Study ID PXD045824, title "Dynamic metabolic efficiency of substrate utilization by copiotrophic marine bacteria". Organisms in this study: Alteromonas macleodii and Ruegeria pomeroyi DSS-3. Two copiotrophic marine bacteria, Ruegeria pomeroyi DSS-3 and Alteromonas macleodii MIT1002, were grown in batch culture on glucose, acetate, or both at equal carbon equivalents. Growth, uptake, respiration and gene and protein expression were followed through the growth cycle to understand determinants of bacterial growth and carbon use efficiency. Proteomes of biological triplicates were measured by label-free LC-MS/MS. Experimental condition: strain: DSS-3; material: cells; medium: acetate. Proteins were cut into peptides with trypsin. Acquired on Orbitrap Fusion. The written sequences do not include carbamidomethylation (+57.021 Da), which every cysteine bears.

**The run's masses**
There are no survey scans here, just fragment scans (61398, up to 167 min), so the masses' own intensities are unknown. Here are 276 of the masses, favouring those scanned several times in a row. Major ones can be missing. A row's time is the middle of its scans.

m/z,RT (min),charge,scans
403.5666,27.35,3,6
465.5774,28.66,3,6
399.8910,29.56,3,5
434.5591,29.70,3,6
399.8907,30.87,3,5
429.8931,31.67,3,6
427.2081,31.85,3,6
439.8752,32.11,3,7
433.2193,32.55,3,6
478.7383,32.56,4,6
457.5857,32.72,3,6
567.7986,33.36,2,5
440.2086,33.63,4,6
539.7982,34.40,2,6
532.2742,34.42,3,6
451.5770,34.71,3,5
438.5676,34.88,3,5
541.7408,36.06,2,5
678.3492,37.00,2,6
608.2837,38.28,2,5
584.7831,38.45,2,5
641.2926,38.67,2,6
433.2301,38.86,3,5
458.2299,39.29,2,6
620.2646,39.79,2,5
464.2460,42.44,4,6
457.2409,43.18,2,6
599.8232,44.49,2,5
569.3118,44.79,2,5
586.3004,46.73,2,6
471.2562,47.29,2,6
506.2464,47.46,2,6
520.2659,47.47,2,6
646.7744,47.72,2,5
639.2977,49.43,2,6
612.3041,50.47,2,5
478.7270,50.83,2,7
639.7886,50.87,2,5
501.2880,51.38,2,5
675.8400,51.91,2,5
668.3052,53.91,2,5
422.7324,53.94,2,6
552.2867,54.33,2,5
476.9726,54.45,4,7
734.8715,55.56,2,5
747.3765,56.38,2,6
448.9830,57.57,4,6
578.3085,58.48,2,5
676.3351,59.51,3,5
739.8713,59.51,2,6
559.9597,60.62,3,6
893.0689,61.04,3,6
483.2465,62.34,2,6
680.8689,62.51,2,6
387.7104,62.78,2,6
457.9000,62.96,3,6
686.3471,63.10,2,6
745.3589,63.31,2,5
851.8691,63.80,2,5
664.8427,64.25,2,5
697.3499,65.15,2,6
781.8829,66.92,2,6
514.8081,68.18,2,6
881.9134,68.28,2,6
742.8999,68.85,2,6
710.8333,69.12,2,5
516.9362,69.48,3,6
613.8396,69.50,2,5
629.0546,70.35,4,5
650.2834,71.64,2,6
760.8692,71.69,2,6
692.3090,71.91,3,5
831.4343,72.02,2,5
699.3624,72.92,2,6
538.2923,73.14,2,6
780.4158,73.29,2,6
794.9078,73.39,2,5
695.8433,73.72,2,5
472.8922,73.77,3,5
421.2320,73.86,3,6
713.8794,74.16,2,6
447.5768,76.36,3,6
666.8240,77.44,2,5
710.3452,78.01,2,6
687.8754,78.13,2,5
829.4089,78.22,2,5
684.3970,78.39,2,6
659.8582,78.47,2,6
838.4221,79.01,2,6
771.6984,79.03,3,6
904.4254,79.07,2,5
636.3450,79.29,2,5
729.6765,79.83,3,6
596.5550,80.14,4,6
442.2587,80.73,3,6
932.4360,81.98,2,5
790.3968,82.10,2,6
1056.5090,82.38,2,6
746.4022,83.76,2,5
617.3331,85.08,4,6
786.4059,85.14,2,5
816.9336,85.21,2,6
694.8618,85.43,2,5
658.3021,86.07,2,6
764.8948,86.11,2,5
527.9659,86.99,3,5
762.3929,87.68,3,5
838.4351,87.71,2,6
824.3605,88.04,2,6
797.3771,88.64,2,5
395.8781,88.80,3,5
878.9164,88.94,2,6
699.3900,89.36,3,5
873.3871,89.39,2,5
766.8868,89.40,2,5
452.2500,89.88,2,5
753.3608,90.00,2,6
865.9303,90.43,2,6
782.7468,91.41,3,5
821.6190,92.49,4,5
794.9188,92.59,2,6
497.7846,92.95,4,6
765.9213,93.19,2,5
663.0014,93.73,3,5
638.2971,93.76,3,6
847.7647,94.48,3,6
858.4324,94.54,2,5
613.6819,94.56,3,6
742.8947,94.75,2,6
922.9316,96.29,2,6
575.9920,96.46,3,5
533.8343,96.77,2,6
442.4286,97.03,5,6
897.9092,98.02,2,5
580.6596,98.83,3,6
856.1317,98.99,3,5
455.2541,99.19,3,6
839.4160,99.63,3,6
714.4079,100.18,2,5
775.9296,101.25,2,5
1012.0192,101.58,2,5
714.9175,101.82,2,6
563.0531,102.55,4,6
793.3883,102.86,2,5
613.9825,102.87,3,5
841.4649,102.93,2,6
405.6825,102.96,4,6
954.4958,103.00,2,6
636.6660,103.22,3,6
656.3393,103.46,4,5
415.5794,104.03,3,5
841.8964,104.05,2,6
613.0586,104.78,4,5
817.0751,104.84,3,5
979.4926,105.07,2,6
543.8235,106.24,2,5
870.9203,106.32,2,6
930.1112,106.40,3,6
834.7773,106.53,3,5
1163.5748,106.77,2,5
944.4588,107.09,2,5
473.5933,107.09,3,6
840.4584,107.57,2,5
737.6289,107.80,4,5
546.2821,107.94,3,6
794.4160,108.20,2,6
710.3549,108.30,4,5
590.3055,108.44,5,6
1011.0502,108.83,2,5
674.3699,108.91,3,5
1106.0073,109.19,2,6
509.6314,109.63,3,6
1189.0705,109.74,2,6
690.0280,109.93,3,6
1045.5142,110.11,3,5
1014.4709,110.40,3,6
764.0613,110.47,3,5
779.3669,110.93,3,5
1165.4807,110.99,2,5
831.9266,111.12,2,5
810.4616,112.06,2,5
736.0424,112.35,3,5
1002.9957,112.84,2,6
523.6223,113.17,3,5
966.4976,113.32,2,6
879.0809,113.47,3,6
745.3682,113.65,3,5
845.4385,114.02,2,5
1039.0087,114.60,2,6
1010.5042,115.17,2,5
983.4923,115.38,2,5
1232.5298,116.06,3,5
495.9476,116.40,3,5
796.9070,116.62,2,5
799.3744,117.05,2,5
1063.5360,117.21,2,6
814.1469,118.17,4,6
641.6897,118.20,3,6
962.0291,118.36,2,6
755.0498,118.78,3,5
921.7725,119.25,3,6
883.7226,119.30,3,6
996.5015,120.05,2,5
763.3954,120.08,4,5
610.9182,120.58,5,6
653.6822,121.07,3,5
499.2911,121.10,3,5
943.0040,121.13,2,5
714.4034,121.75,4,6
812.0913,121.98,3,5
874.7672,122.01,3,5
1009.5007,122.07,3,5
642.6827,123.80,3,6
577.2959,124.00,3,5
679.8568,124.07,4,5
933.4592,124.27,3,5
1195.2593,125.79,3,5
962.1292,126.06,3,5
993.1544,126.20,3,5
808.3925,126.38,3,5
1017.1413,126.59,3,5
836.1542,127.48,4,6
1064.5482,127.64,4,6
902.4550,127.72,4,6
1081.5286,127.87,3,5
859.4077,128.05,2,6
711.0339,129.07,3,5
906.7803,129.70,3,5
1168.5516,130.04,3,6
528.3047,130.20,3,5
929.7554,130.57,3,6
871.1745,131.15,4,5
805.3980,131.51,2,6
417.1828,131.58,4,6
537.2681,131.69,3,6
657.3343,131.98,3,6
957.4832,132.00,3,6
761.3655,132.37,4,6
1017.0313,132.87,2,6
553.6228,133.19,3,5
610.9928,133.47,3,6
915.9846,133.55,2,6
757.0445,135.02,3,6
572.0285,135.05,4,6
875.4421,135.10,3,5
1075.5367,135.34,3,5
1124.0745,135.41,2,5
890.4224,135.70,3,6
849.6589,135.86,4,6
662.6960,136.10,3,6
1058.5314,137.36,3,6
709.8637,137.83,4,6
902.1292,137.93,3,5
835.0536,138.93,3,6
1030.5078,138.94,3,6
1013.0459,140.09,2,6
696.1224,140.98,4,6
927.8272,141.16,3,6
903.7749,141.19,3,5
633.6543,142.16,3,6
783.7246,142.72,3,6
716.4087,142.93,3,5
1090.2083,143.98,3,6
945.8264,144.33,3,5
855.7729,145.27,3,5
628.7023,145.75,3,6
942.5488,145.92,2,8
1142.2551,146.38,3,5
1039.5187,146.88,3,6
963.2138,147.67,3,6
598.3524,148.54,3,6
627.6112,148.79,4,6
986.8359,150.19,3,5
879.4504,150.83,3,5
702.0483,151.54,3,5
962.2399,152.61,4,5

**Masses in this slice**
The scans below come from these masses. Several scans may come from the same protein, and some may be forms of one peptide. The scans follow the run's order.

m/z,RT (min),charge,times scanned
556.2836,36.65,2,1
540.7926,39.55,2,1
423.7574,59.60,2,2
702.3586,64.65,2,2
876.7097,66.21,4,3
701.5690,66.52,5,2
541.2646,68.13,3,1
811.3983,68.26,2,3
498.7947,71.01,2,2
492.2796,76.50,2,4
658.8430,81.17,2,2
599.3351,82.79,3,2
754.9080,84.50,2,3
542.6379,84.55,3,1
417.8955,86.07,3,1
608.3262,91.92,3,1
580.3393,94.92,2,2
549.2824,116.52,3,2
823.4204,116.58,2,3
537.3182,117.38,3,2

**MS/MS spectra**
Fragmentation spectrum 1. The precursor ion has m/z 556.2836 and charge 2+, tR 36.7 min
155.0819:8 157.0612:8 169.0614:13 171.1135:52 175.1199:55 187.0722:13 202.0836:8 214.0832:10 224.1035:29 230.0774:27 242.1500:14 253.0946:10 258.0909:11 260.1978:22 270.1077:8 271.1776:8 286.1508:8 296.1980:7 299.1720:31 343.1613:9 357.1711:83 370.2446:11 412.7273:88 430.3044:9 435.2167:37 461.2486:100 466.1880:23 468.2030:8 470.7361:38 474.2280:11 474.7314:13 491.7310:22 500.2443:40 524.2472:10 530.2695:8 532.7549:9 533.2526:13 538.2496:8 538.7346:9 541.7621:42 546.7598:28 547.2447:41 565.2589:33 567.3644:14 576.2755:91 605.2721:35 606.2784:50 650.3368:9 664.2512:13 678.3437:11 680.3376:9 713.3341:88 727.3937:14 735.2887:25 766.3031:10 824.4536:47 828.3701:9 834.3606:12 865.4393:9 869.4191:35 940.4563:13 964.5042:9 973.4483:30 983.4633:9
Interpretation: EGTPCHAVIK, 0.95
Protein: Molybdate ABC transporter, ATP-binding protein (modC, Q5LVK4)
Assigned peaks:
* 169.06 = b2-H2O
* 187.07 = b2
* 260.20 = y2
* 270.11 = b3-H2O
* 412.73 = y7++
* 430.30 = y4
* 474.23 = b9-H2O++
* 567.36 = y5
* 664.25 = b6-H2O
* 727.39 = y6
* 735.29 = b7-H2O
* 824.45 = y7
* 834.36 = b8-H2O
* 964.50 = y9-H2O
Looks chimeric with: GLAGVHDSAQR, charge 2, m/z 555.79; its peaks: b2 171.11, y1 175.12, b3 242.15, b4 299.17, y4 461.25, y5 576.28, y6 713.33

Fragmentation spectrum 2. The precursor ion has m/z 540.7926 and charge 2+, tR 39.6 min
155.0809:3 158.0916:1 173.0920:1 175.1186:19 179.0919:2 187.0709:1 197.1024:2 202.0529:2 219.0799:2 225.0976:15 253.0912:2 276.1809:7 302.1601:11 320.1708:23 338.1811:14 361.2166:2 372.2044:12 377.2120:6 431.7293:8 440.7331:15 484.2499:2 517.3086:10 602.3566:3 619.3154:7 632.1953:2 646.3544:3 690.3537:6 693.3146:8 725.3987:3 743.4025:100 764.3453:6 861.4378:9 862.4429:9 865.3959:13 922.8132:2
Interpretation: ISHPEGTALR, 0.98
Protein: Molybdate ABC transporter, ATP-binding protein (modC, Q5LVK4)
Assigned peaks:
* 155.08 = internal-TA-H2O
* 158.09 = y1-NH3
* 173.09 = internal-TA
* 175.12 = y1
* 187.07 = internal-EG
* 197.10 = internal-SH-CO
* 225.10 = internal-SH
* 320.17 = b3-H2O
* 338.18 = b3
* 372.20 = y7++
* 431.73 = y8-H2O++
* 440.73 = y8++
* 484.25 = y9++
* 517.31 = y5
* 646.35 = y6
* 725.40 = y7-H2O
* 743.40 = y7
* 862.44 = y8-H2O

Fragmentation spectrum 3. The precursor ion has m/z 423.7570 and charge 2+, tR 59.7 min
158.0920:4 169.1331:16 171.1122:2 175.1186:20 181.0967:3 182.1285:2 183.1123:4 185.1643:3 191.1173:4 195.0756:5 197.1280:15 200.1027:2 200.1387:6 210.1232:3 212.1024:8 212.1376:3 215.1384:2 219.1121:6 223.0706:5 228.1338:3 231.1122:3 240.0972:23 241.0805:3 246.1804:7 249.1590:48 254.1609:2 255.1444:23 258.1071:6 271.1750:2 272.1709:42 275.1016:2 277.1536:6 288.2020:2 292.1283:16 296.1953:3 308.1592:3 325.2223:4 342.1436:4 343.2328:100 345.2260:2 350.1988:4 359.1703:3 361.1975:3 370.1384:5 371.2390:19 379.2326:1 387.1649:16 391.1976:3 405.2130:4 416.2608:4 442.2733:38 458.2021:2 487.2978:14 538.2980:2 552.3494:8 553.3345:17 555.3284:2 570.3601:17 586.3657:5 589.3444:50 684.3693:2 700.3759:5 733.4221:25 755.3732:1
Interpretation: LYQVPVK, 0.98
Protein: LysM domain/M23/M37 peptidase (SPO2686, Q5LQ10)
Assigned peaks:
* 246.18 = y2
* 249.16 = a2
* 277.15 = b2
* 296.20 = internal-VPV
* 325.22 = y3-H2O
* 343.23 = y3
* 391.20 = internal-YQV
* 405.21 = b3
* 553.33 = y5-NH3
* 570.36 = y5
* 733.42 = y6

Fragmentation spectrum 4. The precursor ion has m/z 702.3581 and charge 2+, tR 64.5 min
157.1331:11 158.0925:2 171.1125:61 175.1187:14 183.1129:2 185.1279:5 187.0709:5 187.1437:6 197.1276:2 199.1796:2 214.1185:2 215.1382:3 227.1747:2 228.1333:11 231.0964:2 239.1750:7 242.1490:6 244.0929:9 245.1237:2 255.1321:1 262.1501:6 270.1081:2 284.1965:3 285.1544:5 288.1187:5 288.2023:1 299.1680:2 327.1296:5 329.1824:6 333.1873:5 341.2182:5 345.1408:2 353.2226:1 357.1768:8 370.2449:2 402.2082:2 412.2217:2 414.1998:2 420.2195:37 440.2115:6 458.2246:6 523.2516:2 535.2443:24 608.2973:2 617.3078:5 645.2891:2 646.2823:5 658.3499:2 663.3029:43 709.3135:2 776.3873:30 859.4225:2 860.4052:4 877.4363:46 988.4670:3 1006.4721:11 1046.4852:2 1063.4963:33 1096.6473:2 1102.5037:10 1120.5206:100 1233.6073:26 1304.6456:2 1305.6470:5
Interpretation: VALGGETLQDSASR, 0.99
Protein: Molybdate ABC transporter, ATP-binding protein (modC, Q5LVK4)
Assigned peaks:
* 157.13 = internal-AL-CO
* 158.09 = y1-NH3
* 171.11 = b2
* 175.12 = y1
* 185.13 = internal-AL
* 187.07 = internal-GE
* 187.14 = internal-TL-CO
* 197.13 = internal-TL-H2O
* 215.14 = internal-TL
* 228.13 = internal-LGG
* 231.10 = internal-ET
* 242.15 = internal-LQ
* 244.09 = internal-QD
* 245.12 = y2-NH3
* 262.15 = y2
* 270.11 = internal-GET-H2O
* 284.20 = b3
* 288.12 = internal-GET
* 333.19 = y3
* 341.22 = b4
* 345.14 = internal-GGET
* 357.18 = internal-LQD
* 402.21 = y4-H2O
* 420.22 = y4
* 458.22 = internal-TLQD
* 523.25 = y10-H2O++
* 535.24 = y5
* 608.30 = y12-H2O++
* 617.31 = y12++
* 645.29 = y6-H2O
* 646.28 = y6-NH3
* 663.30 = y6
* 776.39 = y7
* 859.42 = y8-H2O
* 860.41 = y8-NH3
* 877.44 = y8
* 988.47 = y9-H2O
* 1006.47 = y9
* 1063.50 = y10
* 1102.50 = y11-H2O
* 1120.52 = y11
* 1233.61 = y12
* 1304.65 = y13

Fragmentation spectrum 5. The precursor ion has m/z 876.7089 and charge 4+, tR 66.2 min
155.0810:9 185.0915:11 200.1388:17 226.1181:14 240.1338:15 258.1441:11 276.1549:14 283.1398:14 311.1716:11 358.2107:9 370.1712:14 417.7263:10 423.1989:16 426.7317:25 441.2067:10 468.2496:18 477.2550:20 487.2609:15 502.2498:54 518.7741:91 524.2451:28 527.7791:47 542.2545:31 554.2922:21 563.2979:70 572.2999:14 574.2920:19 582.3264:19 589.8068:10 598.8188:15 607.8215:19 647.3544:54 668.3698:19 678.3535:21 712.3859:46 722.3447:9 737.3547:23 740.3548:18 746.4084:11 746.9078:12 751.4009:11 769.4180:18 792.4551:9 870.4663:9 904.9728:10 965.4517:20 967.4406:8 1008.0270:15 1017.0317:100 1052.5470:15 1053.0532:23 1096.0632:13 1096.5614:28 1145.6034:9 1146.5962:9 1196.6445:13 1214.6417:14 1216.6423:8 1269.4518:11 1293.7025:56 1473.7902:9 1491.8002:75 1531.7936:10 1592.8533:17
Interpretation: SAAKPAAATTTTAAVSAPGAGSATPTPPSATKPLPEEK, 0.90
Protein: LysM domain/M23/M37 peptidase (SPO2686, Q5LQ10)
Assigned peaks:
* 155.08 = internal-PG
* 185.09 = internal-PS
* 200.14 = internal-AK
* 226.12 = internal-APG
* 240.13 = internal-PAA
* 258.14 = y2-H2O
* 276.15 = y2
* 283.14 = internal-PGAG
* 311.17 = internal-PAAA
* 358.21 = b4
* 370.17 = internal-PGAGS
* 426.73 = b10-H2O++
* 441.21 = internal-PGAGSA
* 477.26 = b11-H2O++
* 502.25 = y4
* 527.78 = b12-H2O++
* 563.30 = b13-H2O++
* 572.30 = b13++
* 582.33 = internal-PPSATK
* 607.82 = b14++
* 647.35 = y12++
* 668.37 = b8
* 678.35 = y21+++
* 712.39 = y6
* 746.41 = y14++
* 746.91 = y14++ M+1
* 751.40 = b9-H2O
* 769.42 = b9
* 870.47 = b10
* 1008.03 = y21-H2O++
* 1017.03 = y21++
* 1052.55 = y22++
* 1053.05 = y22++ M+1
* 1096.06 = y23++
* 1096.56 = y23++ M+1
* 1145.60 = y24++
* 1196.64 = y11
* 1214.64 = b14
* 1216.64 = y26++
* 1293.70 = y12
* 1473.79 = y14-H2O
* 1491.80 = y14
* 1592.85 = y15
Looks chimeric with: VGDEVVIHCNQDDGDDEHCNGGDPMYSPSQR, charge 4, m/z 876.35; its peaks: y4 487.26, y5 574.29, y6 737.35, y8 965.45

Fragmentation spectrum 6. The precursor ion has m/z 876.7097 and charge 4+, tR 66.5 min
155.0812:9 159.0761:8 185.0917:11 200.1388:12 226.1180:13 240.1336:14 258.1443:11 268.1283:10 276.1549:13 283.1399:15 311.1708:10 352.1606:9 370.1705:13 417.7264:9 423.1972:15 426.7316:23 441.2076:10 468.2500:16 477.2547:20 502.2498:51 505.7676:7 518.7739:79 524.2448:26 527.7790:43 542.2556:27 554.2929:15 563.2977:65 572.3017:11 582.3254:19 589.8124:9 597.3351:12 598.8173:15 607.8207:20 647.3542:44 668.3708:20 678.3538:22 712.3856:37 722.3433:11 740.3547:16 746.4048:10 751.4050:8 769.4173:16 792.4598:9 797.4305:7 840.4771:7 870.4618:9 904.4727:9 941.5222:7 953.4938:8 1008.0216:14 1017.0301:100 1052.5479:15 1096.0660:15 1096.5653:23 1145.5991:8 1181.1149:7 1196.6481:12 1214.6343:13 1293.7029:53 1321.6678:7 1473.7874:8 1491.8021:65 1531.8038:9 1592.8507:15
Same precursor as scan 5 and at about the same time. The peaks in common include that scan's y14, y14++, y15, y21++, y21+++, y22++, y23++ and y24++.
Interpretation: SAAKPAAATTTTAAVSAPGAGSATPTPPSATKPLPEEK, 0.99
Protein: LysM domain/M23/M37 peptidase (SPO2686, Q5LQ10)
Assigned peaks:
* 155.08 = internal-PG
* 159.08 = b2
* 185.09 = internal-PS
* 200.14 = internal-AK
* 226.12 = internal-APG
* 240.13 = internal-PAA
* 258.14 = y2-H2O
* 276.15 = y2
* 283.14 = internal-PGAG
* 311.17 = internal-PAAA
* 370.17 = internal-PGAGS
* 426.73 = b10-H2O++
* 441.21 = internal-PGAGSA
* 477.25 = b11-H2O++
* 502.25 = y4
* 527.78 = b12-H2O++
* 563.30 = b13-H2O++
* 572.30 = b13++
* 582.33 = internal-PPSATK
* 597.34 = b7
* 598.82 = b14-H2O++
* 607.82 = b14++
* 647.35 = y12++
* 668.37 = b8
* 678.35 = y21+++
* 712.39 = y6
* 746.40 = y14++
* 751.41 = b9-H2O
* 769.42 = b9
* 840.48 = y7
* 870.46 = b10
* 904.47 = y18++
* 941.52 = y8
* 953.49 = b11-H2O
* 1008.02 = y21-H2O++
* 1017.03 = y21++
* 1052.55 = y22++
* 1096.07 = y23++
* 1096.57 = y23++ M+1
* 1145.60 = y24++
* 1181.11 = y25++
* 1196.65 = y11
* 1214.63 = b14
* 1293.70 = y12
* 1473.79 = y14-H2O
* 1491.80 = y14
* 1592.85 = y15

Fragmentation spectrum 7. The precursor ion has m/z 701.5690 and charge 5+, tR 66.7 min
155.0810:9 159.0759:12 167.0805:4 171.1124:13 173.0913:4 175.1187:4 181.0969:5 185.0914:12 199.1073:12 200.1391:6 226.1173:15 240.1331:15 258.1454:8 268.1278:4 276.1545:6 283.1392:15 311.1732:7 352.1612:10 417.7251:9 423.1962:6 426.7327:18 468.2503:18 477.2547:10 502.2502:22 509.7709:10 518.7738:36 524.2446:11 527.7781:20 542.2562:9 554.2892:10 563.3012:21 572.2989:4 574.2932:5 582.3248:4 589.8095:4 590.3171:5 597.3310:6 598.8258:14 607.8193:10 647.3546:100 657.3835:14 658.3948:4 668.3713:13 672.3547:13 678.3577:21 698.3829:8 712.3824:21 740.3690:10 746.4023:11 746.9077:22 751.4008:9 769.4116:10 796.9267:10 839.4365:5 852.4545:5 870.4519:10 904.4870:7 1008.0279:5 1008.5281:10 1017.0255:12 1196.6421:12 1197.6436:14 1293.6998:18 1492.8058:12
Same neutral mass as scan 6, in a different charge state and at about the same time. Shared peaks include scan 6's y4, y6, y11, y12, y12++, y14++, y21++ and y21+++.
Interpretation: SAAKPAAATTTTAAVSAPGAGSATPTPPSATKPLPEEK, 0.90
Protein: LysM domain/M23/M37 peptidase (SPO2686, Q5LQ10)
Assigned peaks:
* 155.08 = internal-PG
* 159.08 = b2
* 167.08 = internal-PS-H2O
* 171.11 = internal-AV
* 173.09 = internal-AT
* 181.10 = internal-TP-H2O
* 185.09 = internal-PS
* 199.11 = internal-TP
* 200.14 = internal-AK
* 226.12 = internal-APG
* 240.13 = internal-PAA
* 258.15 = y2-H2O
* 276.15 = y2
* 283.14 = internal-PGAG
* 426.73 = b10-H2O++
* 477.25 = b11-H2O++
* 502.25 = y4
* 527.78 = b12-H2O++
* 563.30 = b13-H2O++
* 572.30 = b13++
* 582.32 = internal-PPSATK
* 590.32 = y11-NH3++
* 597.33 = b7
* 598.83 = y11++
* 607.82 = b14++
* 647.35 = y12++
* 668.37 = b8
* 678.36 = y21+++
* 712.38 = y6
* 746.40 = y14++
* 751.40 = b9-H2O
* 769.41 = b9
* 796.93 = y15++
* 852.45 = b10-H2O
* 870.45 = b10
* 1008.03 = y21-H2O++
* 1008.53 = y21-NH3++
* 1017.03 = y21++
* 1196.64 = y11
* 1197.64 = y11 M+1
* 1293.70 = y12

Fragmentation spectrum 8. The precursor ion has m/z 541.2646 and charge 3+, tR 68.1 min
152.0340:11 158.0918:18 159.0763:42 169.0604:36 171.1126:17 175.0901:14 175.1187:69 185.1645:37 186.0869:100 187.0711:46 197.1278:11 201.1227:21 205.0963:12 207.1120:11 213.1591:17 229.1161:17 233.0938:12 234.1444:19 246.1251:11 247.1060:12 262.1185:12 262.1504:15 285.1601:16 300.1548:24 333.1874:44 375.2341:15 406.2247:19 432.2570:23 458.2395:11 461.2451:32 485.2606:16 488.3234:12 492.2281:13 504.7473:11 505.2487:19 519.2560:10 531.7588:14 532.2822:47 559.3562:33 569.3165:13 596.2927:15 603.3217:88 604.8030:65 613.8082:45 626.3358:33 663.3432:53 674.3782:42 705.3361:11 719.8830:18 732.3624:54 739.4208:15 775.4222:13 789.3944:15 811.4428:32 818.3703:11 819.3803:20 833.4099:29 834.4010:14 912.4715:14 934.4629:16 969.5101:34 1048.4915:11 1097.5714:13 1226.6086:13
Interpretation: GQIGAFNTTEAAQSAR, 0.90
Protein: LysM domain/M23/M37 peptidase (SPO2686, Q5LQ10)
Assigned peaks:
* 158.09 = a2
* 169.06 = b2-NH3
* 175.12 = y1
* 186.09 = b2
* 333.19 = y3
* 461.25 = y4
* 532.28 = y5
* 603.32 = y6
* 732.36 = y7
* 789.39 = b8
* 833.41 = y8
* 934.46 = y9
* 1048.49 = y10

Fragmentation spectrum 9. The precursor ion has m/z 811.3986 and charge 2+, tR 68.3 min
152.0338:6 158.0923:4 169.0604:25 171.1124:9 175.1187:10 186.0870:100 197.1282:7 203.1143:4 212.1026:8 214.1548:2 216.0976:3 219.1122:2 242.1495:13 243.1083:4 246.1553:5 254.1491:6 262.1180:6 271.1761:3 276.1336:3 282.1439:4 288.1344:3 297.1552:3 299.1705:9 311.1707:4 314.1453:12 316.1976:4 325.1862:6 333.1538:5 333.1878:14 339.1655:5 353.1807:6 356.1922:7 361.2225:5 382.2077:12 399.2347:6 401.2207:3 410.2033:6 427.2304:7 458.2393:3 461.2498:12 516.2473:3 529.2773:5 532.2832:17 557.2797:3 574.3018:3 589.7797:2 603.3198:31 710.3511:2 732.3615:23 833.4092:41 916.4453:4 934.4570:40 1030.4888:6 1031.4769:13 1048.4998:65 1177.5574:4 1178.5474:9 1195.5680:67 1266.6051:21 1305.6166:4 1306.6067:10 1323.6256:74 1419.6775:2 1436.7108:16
The same neutral mass as scan 8, at another charge and at about the same time. The peaks in common include that scan's y3, y4, y5, y6, y7, y8, y9 and y10.
Interpretation: GQIGAFNTTEAAQSAR, 0.99
Protein: LysM domain/M23/M37 peptidase (SPO2686, Q5LQ10)
Assigned peaks:
* 158.09 = a2
* 169.06 = b2-NH3
* 171.11 = internal-IG
* 175.12 = y1
* 186.09 = b2
* 214.15 = internal-QI-CO
* 216.10 = internal-NT
* 219.11 = internal-AF
* 242.15 = internal-QI
* 246.16 = y2
* 262.12 = internal-FN
* 271.18 = a3
* 276.13 = internal-GAF
* 282.14 = b3-NH3
* 299.17 = b3
* 333.15 = internal-AFN
* 333.19 = y3
* 339.17 = b4-NH3
* 356.19 = b4
* 399.23 = a5
* 410.20 = b5-NH3
* 427.23 = b5
* 461.25 = y4
* 532.28 = y5
* 574.30 = b6
* 589.78 = y11-NH3++
* 603.32 = y6
* 710.35 = y14-NH3++
* 732.36 = y7
* 833.41 = y8
* 916.45 = y9-H2O
* 934.46 = y9
* 1030.49 = y10-H2O
* 1031.48 = y10-NH3
* 1048.50 = y10
* 1177.56 = y11-H2O
* 1178.55 = y11-NH3
* 1195.57 = y11
* 1266.61 = y12
* 1305.62 = y13-H2O
* 1306.61 = y13-NH3
* 1323.63 = y13
* 1419.68 = y14-NH3
* 1436.71 = y14

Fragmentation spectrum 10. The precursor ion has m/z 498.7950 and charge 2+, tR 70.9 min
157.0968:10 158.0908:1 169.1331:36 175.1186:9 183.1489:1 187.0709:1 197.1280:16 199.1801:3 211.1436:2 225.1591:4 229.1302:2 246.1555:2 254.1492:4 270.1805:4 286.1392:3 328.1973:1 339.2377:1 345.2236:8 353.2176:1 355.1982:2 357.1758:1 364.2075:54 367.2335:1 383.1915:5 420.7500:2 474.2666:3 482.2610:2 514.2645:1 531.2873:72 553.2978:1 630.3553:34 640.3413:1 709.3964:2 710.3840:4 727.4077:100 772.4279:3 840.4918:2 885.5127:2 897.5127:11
Interpretation: VGLPVGEVAR, 0.99
Protein: LysM domain/M23/M37 peptidase (SPO2686, Q5LQ10)
Assigned peaks:
* 157.10 = b2
* 158.09 = y1-NH3
* 169.13 = internal-PV-CO
* 175.12 = y1
* 183.15 = internal-LP-CO
* 187.07 = internal-GE
* 197.13 = internal-PV
* 211.14 = internal-LP
* 229.13 = y2-NH3
* 246.16 = y2
* 254.15 = internal-PVG
* 270.18 = b3
* 286.14 = internal-VGE
* 328.20 = y3-NH3
* 339.24 = a4
* 345.22 = y3
* 355.20 = y7-H2O++
* 357.18 = internal-GEVA
* 364.21 = y7++
* 367.23 = b4
* 383.19 = internal-PVGE
* 420.75 = y8++
* 474.27 = y4
* 482.26 = internal-PVGEV
* 514.26 = y5-NH3
* 531.29 = y5
* 553.30 = internal-PVGEVA
* 630.36 = y6
* 709.40 = y7-H2O
* 710.38 = y7-NH3
* 727.41 = y7
* 840.49 = y8
* 897.51 = y9

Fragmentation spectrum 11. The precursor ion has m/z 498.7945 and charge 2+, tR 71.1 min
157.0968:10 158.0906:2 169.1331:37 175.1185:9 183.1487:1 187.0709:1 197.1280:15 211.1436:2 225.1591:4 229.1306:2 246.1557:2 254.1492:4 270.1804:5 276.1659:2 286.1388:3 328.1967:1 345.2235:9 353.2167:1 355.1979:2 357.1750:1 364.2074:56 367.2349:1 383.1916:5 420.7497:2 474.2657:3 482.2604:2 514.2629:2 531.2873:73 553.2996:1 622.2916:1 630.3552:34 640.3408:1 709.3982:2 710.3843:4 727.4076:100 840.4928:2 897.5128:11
The same precursor as scan 10 and at about the same time. Recurring here: that scan's y4, y5, y6, y7, y7++, y8, y8++ and y9.
Interpretation: VGLPVGEVAR, 0.99
Protein: LysM domain/M23/M37 peptidase (SPO2686, Q5LQ10)
Assigned peaks:
* 157.10 = b2
* 158.09 = y1-NH3
* 169.13 = internal-PV-CO
* 175.12 = y1
* 183.15 = internal-LP-CO
* 187.07 = internal-GE
* 197.13 = internal-PV
* 211.14 = internal-LP
* 229.13 = y2-NH3
* 246.16 = y2
* 254.15 = internal-PVG
* 270.18 = b3
* 286.14 = internal-VGE
* 328.20 = y3-NH3
* 345.22 = y3
* 357.18 = internal-GEVA
* 364.21 = y7++
* 367.23 = b4
* 383.19 = internal-PVGE
* 420.75 = y8++
* 474.27 = y4
* 482.26 = internal-PVGEV
* 514.26 = y5-NH3
* 531.29 = y5
* 553.30 = internal-PVGEVA
* 630.36 = y6
* 709.40 = y7-H2O
* 710.38 = y7-NH3
* 727.41 = y7
* 840.49 = y8
* 897.51 = y9

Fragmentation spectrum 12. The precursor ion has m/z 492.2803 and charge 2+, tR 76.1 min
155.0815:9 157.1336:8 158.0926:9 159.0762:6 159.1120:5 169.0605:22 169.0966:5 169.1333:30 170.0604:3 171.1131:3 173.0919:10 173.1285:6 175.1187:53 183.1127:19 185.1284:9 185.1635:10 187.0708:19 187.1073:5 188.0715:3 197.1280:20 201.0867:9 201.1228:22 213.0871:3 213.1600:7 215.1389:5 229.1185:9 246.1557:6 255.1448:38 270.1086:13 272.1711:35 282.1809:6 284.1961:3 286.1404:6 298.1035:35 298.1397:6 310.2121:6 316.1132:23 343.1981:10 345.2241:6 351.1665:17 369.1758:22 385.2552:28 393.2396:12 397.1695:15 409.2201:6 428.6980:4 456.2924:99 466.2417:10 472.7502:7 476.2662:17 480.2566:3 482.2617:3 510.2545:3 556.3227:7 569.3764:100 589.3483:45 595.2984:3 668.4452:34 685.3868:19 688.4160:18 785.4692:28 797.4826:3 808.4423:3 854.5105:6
Interpretation: EGEVLALPR, 0.99
Protein: LysM domain/M23/M37 peptidase (SPO2686, Q5LQ10)
Assigned peaks:
* 157.13 = internal-LA-CO
* 158.09 = y1-NH3
* 159.08 = a2
* 169.06 = b2-H2O
* 175.12 = y1
* 185.13 = internal-LA
* 185.16 = internal-VL-CO
* 187.07 = b2
* 201.12 = internal-EV-CO
* 213.16 = internal-VL
* 229.12 = internal-EV
* 255.14 = y2-NH3
* 272.17 = y2
* 282.18 = internal-ALP
* 284.20 = internal-VLA
* 286.14 = internal-GEV
* 298.10 = b3-H2O
* 316.11 = b3
* 385.26 = y3
* 397.17 = b4-H2O
* 456.29 = y4
* 510.25 = b5-H2O
* 569.38 = y5
* 668.45 = y6
* 797.48 = y7
* 854.51 = y8

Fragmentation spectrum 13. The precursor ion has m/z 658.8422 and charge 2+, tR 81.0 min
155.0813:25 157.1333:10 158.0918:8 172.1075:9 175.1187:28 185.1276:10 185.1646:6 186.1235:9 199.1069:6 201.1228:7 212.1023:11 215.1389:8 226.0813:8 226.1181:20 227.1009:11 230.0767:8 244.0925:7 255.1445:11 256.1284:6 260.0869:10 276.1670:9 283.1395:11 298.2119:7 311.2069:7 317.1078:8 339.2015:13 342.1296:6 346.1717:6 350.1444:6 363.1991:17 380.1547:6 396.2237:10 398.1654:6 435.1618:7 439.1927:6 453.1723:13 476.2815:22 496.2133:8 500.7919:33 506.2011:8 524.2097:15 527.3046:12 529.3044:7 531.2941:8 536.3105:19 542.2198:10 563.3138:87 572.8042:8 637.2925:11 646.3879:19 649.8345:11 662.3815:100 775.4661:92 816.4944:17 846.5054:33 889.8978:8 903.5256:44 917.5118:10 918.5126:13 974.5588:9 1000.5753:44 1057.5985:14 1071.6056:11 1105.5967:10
Interpretation: SGDGPGALVSLSTR, 0.98
Protein: Molybdate ABC transporter, ATP-binding protein (modC, Q5LVK4)
Assigned peaks:
* 155.08 = internal-GP
* 157.13 = internal-AL-CO
* 158.09 = y1-NH3
* 175.12 = y1
* 185.13 = internal-AL
* 201.12 = internal-SL
* 212.10 = internal-GPG
* 226.12 = internal-PGA
* 230.08 = internal-GDG
* 260.09 = b3
* 276.17 = y2
* 283.14 = internal-GPGA
* 317.11 = b4
* 339.20 = internal-PGAL
* 346.17 = y3-NH3
* 363.20 = y3
* 453.17 = b6-H2O
* 476.28 = y4
* 500.79 = y10++
* 524.21 = b7-H2O
* 529.30 = y11++
* 542.22 = b7
* 563.31 = y5
* 637.29 = b8-H2O
* 649.83 = prec-H2O++
* 662.38 = y6
* 775.47 = y7
* 846.51 = y8
* 903.53 = y9
* 1000.58 = y10
* 1057.60 = y11
Looks chimeric with: ENPGTGLGLSITR, charge 2, m/z 657.86; its peaks: b2 244.09, b4 398.17, y6 646.39, y8 816.49, y10 974.56

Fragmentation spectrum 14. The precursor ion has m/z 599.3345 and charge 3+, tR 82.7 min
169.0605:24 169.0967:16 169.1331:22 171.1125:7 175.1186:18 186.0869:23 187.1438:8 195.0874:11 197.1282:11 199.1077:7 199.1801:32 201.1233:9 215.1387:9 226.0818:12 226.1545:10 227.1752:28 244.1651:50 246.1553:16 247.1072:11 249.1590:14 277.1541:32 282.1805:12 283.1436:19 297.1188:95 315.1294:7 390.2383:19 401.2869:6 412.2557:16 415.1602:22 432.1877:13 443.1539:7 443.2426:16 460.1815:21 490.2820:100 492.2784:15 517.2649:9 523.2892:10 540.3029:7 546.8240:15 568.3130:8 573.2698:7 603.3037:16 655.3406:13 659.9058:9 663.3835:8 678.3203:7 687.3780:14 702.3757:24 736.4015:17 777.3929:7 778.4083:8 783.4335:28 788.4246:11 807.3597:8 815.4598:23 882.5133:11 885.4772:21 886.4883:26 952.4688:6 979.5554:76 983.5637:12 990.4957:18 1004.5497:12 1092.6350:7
Interpretation: EGQYLLIPVKDQPAPK, 0.99
Protein: LysM domain/M23/M37 peptidase (SPO2686, Q5LQ10)
Assigned peaks:
* 169.06 = b2-H2O
* 169.10 = internal-PA
* 169.13 = internal-PV-CO
* 186.09 = internal-GQ
* 197.13 = internal-PV
* 199.18 = internal-LL-CO
* 226.15 = y2-H2O
* 227.18 = internal-LL
* 244.17 = y2
* 249.16 = internal-YL-CO
* 277.15 = internal-YL
* 297.12 = b3-H2O
* 315.13 = b3
* 390.24 = internal-YLL
* 412.26 = y4
* 460.18 = b4-H2O
* 490.28 = y9++
* 523.29 = y5-NH3
* 546.82 = y10++
* 573.27 = b5-H2O
* 655.34 = y6
* 659.91 = y12++
* 783.43 = y7
* 979.56 = y9
* 1092.64 = y10

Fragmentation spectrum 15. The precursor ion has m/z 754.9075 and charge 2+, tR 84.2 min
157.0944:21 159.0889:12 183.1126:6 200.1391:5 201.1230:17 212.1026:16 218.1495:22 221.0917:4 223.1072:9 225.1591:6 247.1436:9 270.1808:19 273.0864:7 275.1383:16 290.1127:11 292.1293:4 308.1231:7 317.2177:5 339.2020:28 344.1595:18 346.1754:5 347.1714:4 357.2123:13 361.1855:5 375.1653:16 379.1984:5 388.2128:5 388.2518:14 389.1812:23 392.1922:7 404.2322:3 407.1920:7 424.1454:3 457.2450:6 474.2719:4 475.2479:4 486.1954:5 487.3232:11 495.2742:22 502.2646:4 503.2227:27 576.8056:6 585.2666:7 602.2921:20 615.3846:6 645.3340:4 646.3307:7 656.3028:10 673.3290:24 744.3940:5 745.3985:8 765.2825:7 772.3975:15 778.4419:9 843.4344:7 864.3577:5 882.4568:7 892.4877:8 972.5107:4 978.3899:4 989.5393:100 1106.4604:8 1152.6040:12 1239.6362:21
Interpretation: GVISYPNYQVAVAK, 0.99
Protein: LysM domain/M23/M37 peptidase (SPO2686, Q5LQ10)
Assigned peaks:
* 157.09 = b2
* 200.14 = y2-H2O
* 201.12 = y2-NH3
* 212.10 = internal-PN
* 218.15 = y2
* 270.18 = b3
* 292.13 = internal-YQ
* 317.22 = y3
* 339.20 = b4-H2O
* 357.21 = b4
* 375.17 = internal-YPN
* 388.25 = y4
* 487.32 = y5
* 495.27 = y9++
* 502.26 = b5-H2O
* 503.22 = internal-PNYQ
* 576.81 = y10++
* 602.29 = internal-PNYQV
* 615.38 = y6
* 673.33 = internal-PNYQVA
* 778.44 = y7
* 892.49 = y8
* 972.51 = y9-NH3
* 989.54 = y9
* 1152.60 = y10
* 1239.64 = y11

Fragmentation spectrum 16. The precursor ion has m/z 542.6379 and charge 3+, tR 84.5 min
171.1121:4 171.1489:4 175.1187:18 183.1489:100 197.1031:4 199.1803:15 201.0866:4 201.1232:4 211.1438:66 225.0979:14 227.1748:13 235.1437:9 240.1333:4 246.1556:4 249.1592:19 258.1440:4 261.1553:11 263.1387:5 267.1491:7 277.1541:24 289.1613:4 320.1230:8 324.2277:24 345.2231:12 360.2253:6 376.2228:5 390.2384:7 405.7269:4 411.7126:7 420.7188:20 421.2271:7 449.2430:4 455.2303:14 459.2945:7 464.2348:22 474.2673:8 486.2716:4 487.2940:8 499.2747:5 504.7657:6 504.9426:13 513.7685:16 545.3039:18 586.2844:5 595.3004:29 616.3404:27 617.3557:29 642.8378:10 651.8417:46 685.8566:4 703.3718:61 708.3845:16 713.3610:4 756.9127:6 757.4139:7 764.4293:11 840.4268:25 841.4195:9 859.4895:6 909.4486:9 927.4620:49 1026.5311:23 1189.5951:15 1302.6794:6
Interpretation: IPILYVSHSAAEVAR, 0.99
Protein: Molybdate ABC transporter, ATP-binding protein (modC, Q5LVK4)
Assigned peaks:
* 171.11 = internal-VA
* 175.12 = y1
* 183.15 = a2
* 197.10 = internal-SH-CO
* 199.18 = internal-IL-CO
* 201.09 = internal-AE
* 211.14 = b2
* 225.10 = internal-SH
* 227.17 = internal-IL
* 235.14 = internal-YV-CO
* 246.16 = y2
* 249.16 = internal-LY-CO
* 263.14 = internal-YV
* 277.15 = internal-LY
* 324.23 = b3
* 345.22 = y3
* 376.22 = internal-LYV
* 390.24 = internal-ILY
* 411.71 = y8-H2O++
* 420.72 = y8++
* 455.23 = y9-H2O++
* 464.23 = y9++
* 474.27 = y4
* 487.29 = internal-PILY
* 504.77 = y10-H2O++
* 504.94 = y14+++
* 513.77 = y10++
* 545.30 = y5
* 595.30 = y11++
* 616.34 = y6
* 642.84 = y12-H2O++
* 651.84 = y12++
* 703.37 = y7
* 708.38 = y13++
* 756.91 = y14++
* 757.41 = y14++ M+1
* 840.43 = y8
* 909.45 = y9-H2O
* 927.46 = y9
* 1026.53 = y10
* 1189.60 = y11
* 1302.68 = y12

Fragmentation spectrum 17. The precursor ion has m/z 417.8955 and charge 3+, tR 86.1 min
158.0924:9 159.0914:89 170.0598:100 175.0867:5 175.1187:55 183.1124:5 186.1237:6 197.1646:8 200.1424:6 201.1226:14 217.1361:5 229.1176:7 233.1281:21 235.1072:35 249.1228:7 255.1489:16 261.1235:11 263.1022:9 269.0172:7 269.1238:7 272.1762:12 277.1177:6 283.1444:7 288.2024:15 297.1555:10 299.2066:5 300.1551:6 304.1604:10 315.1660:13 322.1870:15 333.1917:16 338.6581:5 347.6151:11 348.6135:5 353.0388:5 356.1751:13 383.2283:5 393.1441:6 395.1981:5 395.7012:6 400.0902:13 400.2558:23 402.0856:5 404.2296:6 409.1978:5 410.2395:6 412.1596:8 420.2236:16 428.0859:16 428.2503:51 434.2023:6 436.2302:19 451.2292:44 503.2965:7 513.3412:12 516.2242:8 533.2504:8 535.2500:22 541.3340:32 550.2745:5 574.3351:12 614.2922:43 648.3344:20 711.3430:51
Interpretation: KGEILPYFER, 0.99
Protein: Molybdate ABC transporter, ATP-binding protein (modC, Q5LVK4)
Assigned peaks:
* 158.09 = y1-NH3
* 175.12 = y1
* 186.12 = b2
* 297.16 = b3-H2O
* 300.16 = internal-GEI
* 304.16 = y2
* 315.17 = b3
* 356.18 = y5++
* 400.26 = a4
* 410.24 = b4-H2O
* 428.25 = b4
* 434.20 = y3-NH3
* 451.23 = y3
* 513.34 = a5
* 541.33 = b5
* 614.29 = y4
* 711.34 = y5

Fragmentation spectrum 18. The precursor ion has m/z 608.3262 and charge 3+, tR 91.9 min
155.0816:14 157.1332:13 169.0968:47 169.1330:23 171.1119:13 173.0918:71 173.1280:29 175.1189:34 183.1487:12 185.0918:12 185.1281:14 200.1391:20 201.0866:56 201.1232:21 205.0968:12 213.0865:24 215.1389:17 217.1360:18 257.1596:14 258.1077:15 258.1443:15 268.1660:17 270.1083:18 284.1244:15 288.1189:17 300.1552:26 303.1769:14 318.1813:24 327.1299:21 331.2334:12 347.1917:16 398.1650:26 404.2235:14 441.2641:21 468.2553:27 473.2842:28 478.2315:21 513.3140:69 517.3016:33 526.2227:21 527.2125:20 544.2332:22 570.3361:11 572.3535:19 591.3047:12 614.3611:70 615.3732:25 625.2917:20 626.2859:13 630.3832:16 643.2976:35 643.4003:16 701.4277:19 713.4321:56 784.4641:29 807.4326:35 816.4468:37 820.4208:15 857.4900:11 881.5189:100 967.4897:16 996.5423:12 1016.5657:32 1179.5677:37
Interpretation: QGSAAEVLADPAVTPLGAR, 0.99
Protein: Molybdate ABC transporter, ATP-binding protein (modC, Q5LVK4)
Assigned peaks:
* 175.12 = y1
* 257.16 = y5++
* 268.17 = internal-PAV
* 284.12 = internal-ADP
* 300.16 = internal-AEV
* 303.18 = y3
* 327.13 = b4-NH3
* 398.17 = b5-NH3
* 441.26 = y9++
* 513.31 = y5
* 526.22 = b6-H2O
* 527.21 = b6-NH3
* 544.23 = b6
* 614.36 = y6
* 625.29 = b7-H2O
* 626.29 = b7-NH3
* 643.30 = b7
* 713.43 = y7
* 784.46 = y8
* 881.52 = y9
* 996.54 = y10
Looks chimeric with: KGFIAKPDFTQIMAEK, charge 3, m/z 608.66; its peaks: y3 347.19, y4 478.23, y7 820.42, b8 857.49, y8 967.49, y10 1179.57

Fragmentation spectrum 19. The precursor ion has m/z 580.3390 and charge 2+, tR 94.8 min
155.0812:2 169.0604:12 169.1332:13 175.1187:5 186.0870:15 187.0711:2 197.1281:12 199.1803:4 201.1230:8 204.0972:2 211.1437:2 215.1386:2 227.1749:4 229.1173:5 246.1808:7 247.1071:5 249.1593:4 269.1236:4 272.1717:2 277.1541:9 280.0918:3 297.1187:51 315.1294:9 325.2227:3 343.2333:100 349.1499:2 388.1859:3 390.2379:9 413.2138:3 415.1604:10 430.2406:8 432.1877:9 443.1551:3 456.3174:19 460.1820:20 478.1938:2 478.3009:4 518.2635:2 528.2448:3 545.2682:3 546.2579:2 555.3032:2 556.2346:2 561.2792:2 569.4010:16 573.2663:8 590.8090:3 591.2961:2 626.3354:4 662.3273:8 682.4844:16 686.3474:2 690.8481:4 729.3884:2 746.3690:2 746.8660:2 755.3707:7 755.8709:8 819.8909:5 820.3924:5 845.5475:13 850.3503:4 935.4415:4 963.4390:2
Compared with scan 14, the neutral mass is about 636.32 Da lighter. Recurring here: scan 14's b3. Moved by the same mass: that scan's y9 to 343.23 (y3 here), y10 to 456.32 (y4 here).
Interpretation: EGQYLLIPVK, 0.99
Protein: LysM domain/M23/M37 peptidase (SPO2686, Q5LQ10)
Assigned peaks:
* 169.06 = b2-H2O
* 169.13 = internal-PV-CO
* 186.09 = internal-GQ
* 187.07 = b2
* 197.13 = internal-PV
* 199.18 = internal-LL-CO
* 211.14 = internal-IP
* 227.17 = internal-LL
* 246.18 = y2
* 249.16 = internal-YL-CO
* 277.15 = internal-YL
* 297.12 = b3-H2O
* 315.13 = b3
* 325.22 = y3-H2O
* 343.23 = y3
* 349.15 = internal-GQY
* 390.24 = internal-YLL
* 456.32 = y4
* 460.18 = b4-H2O
* 478.19 = b4
* 569.40 = y5
* 573.27 = b5-H2O
* 682.48 = y6
* 686.35 = b6-H2O
* 845.55 = y7

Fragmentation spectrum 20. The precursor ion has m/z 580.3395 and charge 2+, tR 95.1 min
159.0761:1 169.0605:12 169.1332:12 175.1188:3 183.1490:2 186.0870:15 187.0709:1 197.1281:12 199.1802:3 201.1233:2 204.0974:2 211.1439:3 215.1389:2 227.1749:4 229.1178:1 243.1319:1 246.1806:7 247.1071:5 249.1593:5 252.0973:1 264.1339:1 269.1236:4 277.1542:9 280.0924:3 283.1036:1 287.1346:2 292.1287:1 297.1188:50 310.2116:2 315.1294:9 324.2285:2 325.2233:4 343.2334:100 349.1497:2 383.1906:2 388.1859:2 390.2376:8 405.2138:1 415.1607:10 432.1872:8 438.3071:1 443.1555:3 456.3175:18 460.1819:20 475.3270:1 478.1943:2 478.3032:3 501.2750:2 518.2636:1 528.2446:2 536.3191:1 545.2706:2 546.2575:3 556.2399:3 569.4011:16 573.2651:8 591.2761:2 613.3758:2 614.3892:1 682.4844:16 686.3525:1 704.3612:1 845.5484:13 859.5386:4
The same precursor as scan 19 and at about the same time. The peaks in common include scan 19's b3, b4, y2, y3, y4, y5, y6 and y7.
Interpretation: EGQYLLIPVK, 0.99
Protein: LysM domain/M23/M37 peptidase (SPO2686, Q5LQ10)
Assigned peaks:
* 159.08 = a2
* 169.06 = b2-H2O
* 169.13 = internal-PV-CO
* 183.15 = internal-IP-CO
* 186.09 = internal-GQ
* 187.07 = b2
* 197.13 = internal-PV
* 199.18 = internal-LL-CO
* 211.14 = internal-IP
* 227.17 = internal-LL
* 246.18 = y2
* 249.16 = internal-YL-CO
* 264.13 = internal-QY-CO
* 277.15 = internal-YL
* 287.13 = a3
* 292.13 = internal-QY
* 297.12 = b3-H2O
* 310.21 = internal-IPV
* 315.13 = b3
* 324.23 = internal-LIP
* 325.22 = y3-H2O
* 343.23 = y3
* 349.15 = internal-GQY
* 390.24 = internal-YLL
* 405.21 = internal-QYL
* 438.31 = y4-H2O
* 456.32 = y4
* 460.18 = b4-H2O
* 478.19 = b4
* 569.40 = y5
* 573.27 = b5-H2O
* 591.28 = b5
* 682.48 = y6
* 686.35 = b6-H2O
* 704.36 = b6
* 845.55 = y7

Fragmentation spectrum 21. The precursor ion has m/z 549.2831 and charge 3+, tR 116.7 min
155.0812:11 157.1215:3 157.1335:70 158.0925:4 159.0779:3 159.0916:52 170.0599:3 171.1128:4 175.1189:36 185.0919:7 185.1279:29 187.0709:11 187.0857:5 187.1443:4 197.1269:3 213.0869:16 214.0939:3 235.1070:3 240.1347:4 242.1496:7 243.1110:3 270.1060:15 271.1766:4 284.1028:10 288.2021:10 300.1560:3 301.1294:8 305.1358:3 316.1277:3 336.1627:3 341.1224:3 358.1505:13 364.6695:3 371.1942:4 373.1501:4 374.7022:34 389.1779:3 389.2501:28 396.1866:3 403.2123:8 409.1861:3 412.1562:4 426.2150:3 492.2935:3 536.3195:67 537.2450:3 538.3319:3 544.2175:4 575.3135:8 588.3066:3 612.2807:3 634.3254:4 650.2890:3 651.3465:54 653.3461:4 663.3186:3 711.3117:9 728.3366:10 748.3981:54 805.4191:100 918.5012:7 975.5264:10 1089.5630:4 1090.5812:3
Interpretation: ALGEWNGLGPDFTIR, 0.99
Protein: LysM domain/M23/M37 peptidase (SPO2686, Q5LQ10)
Assigned peaks:
* 155.08 = internal-GP
* 157.13 = a2
* 158.09 = y1-NH3
* 159.08 = internal-GE-CO
* 159.09 = W immonium
* 171.11 = internal-LG
* 175.12 = y1
* 185.09 = internal-PD-CO
* 185.13 = b2
* 187.07 = internal-GE
* 213.09 = internal-PD
* 242.15 = b3
* 270.11 = internal-GPD
* 271.18 = y2-NH3
* 288.20 = y2
* 300.16 = internal-LGE
* 301.13 = internal-WN
* 316.13 = internal-EW
* 358.15 = internal-WNG
* 371.19 = b4
* 373.15 = internal-GEW
* 374.70 = y6++
* 389.25 = y3
* 403.21 = y7++
* 536.32 = y4
* 634.33 = y5-NH3
* 651.35 = y5
* 711.31 = b7-NH3
* 728.34 = b7
* 748.40 = y6
* 805.42 = y7
* 918.50 = y8
* 975.53 = y9
* 1089.56 = y10

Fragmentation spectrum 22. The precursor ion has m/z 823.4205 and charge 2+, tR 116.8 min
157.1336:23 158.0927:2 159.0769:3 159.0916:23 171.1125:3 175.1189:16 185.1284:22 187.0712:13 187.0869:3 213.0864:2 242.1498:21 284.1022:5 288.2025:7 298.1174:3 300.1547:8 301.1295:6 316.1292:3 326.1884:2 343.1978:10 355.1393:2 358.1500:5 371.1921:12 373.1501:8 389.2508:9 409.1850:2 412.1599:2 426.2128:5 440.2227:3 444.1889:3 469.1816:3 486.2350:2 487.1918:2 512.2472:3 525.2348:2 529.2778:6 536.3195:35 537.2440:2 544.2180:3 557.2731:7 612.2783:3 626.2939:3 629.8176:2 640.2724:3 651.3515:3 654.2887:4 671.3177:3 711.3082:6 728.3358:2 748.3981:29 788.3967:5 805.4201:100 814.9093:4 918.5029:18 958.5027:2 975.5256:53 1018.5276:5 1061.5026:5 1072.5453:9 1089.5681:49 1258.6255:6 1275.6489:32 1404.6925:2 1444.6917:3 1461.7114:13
The same neutral mass as scan 21, in a different charge state and at about the same time. Shared peaks include scan 21's y3, y4, y5, y6, y7, y8, y9 and y10.
Interpretation: ALGEWNGLGPDFTIR, 0.99
Protein: LysM domain/M23/M37 peptidase (SPO2686, Q5LQ10)
Assigned peaks:
* 157.13 = a2
* 158.09 = y1-NH3
* 159.08 = internal-GE-CO
* 159.09 = W immonium
* 171.11 = internal-LG
* 175.12 = y1
* 185.13 = b2
* 187.07 = internal-GE
* 213.09 = internal-PD
* 242.15 = b3
* 288.20 = y2
* 298.12 = internal-EW-H2O
* 300.15 = internal-LGE
* 301.13 = internal-WN
* 316.13 = internal-EW
* 343.20 = a4
* 355.14 = internal-GEW-H2O
* 358.15 = internal-WNG
* 371.19 = b4
* 373.15 = internal-GEW
* 389.25 = y3
* 486.24 = internal-LGEW
* 487.19 = internal-GEWN
* 529.28 = a5
* 536.32 = y4
* 557.27 = b5
* 629.82 = y11-NH3++
* 651.35 = y5
* 654.29 = b6-NH3
* 671.32 = b6
* 711.31 = b7-NH3
* 728.34 = b7
* 748.40 = y6
* 788.40 = y7-NH3
* 805.42 = y7
* 814.91 = prec-NH3++
* 918.50 = y8
* 958.50 = y9-NH3
* 975.53 = y9
* 1072.55 = y10-NH3
* 1089.57 = y10
* 1258.63 = y11-NH3
* 1275.65 = y11
* 1404.69 = y12
* 1444.69 = y13-NH3
* 1461.71 = y13

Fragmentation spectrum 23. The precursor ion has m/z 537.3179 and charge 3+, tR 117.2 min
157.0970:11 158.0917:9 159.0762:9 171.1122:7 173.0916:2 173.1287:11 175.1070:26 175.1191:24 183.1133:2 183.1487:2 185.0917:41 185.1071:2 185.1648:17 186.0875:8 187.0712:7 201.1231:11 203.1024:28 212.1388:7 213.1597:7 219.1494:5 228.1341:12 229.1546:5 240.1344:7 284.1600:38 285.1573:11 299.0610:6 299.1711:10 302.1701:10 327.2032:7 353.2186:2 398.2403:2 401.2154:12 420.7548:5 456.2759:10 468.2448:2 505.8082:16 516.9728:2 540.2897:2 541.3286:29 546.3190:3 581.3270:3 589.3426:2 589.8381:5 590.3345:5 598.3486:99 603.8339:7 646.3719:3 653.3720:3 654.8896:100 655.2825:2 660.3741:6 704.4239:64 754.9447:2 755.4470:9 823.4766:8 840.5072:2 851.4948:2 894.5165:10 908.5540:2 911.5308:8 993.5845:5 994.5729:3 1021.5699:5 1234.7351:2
Interpretation: TTVINAVAGLLRPER, 0.99
Protein: Molybdate ABC transporter, ATP-binding protein (modC, Q5LVK4)
Assigned peaks:
* 158.09 = y1-NH3
* 171.11 = internal-AV
* 173.13 = internal-TV-CO
* 175.11 = a2
* 175.12 = y1
* 183.11 = internal-TV-H2O
* 185.09 = b2-H2O
* 185.16 = internal-VI-CO
* 186.09 = internal-NA
* 201.12 = internal-TV
* 203.10 = b2
* 213.16 = internal-VI
* 228.13 = internal-IN
* 284.16 = b3-H2O
* 285.16 = internal-NAV
* 299.17 = internal-INA
* 302.17 = b3
* 327.20 = internal-VIN
* 398.24 = internal-VINA
* 401.22 = y3
* 420.75 = y7++
* 456.28 = y8++
* 505.81 = y9++
* 540.29 = y4-NH3
* 541.33 = y10++
* 589.34 = y11-H2O++
* 589.84 = y11-NH3++
* 590.33 = y11-NH3++ M+1
* 598.35 = y11++
* 646.37 = y12-NH3++
* 653.37 = y5-NH3
* 654.89 = y12++
* 704.42 = y13++
* 754.94 = y14++
* 823.48 = y7-NH3
* 840.51 = y7
* 894.52 = y8-NH3
* 911.53 = y8
* 993.58 = y9-NH3

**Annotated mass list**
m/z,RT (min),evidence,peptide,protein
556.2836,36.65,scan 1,EGTPCHAVIK,modC
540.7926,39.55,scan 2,ISHPEGTALR,modC
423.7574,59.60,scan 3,LYQVPVK,LysM domain/M23/M37 peptidase (Q5LQ10)
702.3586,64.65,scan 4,VALGGETLQDSASR,modC
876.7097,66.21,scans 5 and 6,SAAKPAAATTTTAAVSAPGAGSATPTPPSATKPLPEEK,LysM domain/M23/M37 peptidase (Q5LQ10)
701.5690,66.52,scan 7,SAAKPAAATTTTAAVSAPGAGSATPTPPSATKPLPEEK,LysM domain/M23/M37 peptidase (Q5LQ10)
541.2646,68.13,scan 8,GQIGAFNTTEAAQSAR,LysM domain/M23/M37 peptidase (Q5LQ10)
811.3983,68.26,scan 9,GQIGAFNTTEAAQSAR,LysM domain/M23/M37 peptidase (Q5LQ10)
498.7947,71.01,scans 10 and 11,VGLPVGEVAR,LysM domain/M23/M37 peptidase (Q5LQ10)
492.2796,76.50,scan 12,EGEVLALPR,LysM domain/M23/M37 peptidase (Q5LQ10)
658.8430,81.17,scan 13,SGDGPGALVSLSTR,modC
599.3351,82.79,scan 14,EGQYLLIPVKDQPAPK,LysM domain/M23/M37 peptidase (Q5LQ10)
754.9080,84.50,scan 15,GVISYPNYQVAVAK,LysM domain/M23/M37 peptidase (Q5LQ10)
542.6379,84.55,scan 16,IPILYVSHSAAEVAR,modC
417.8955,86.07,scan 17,KGEILPYFER,modC
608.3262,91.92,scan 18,QGSAAEVLADPAVTPLGAR,modC
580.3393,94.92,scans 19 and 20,EGQYLLIPVK,LysM domain/M23/M37 peptidase (Q5LQ10)
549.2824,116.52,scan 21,ALGEWNGLGPDFTIR,LysM domain/M23/M37 peptidase (Q5LQ10)
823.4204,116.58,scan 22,ALGEWNGLGPDFTIR,LysM domain/M23/M37 peptidase (Q5LQ10)
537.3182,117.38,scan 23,TTVINAVAGLLRPER,modC

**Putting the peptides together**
- Scans 1, 2, 4, 13, 16, 17, 18 and 23: 8 peptides of Molybdate ABC transporter, ATP-binding protein (modC, Q5LVK4). These scans cover residues 38-52, 55-68, 167-176, 183-197, 213-231, 264-273, 306-319 and 339-348 of its 359 residues.
- Scans 3, 5, 6, 7, 8, 9, 10, 11, 12, 14, 15, 19, 20, 21 and 22: 9 peptides of LysM domain/M23/M37 peptidase (SPO2686, Q5LQ10). These scans cover residues 34-49, 60-73, 85-94, 106-114 and 185-260 of its 396 residues.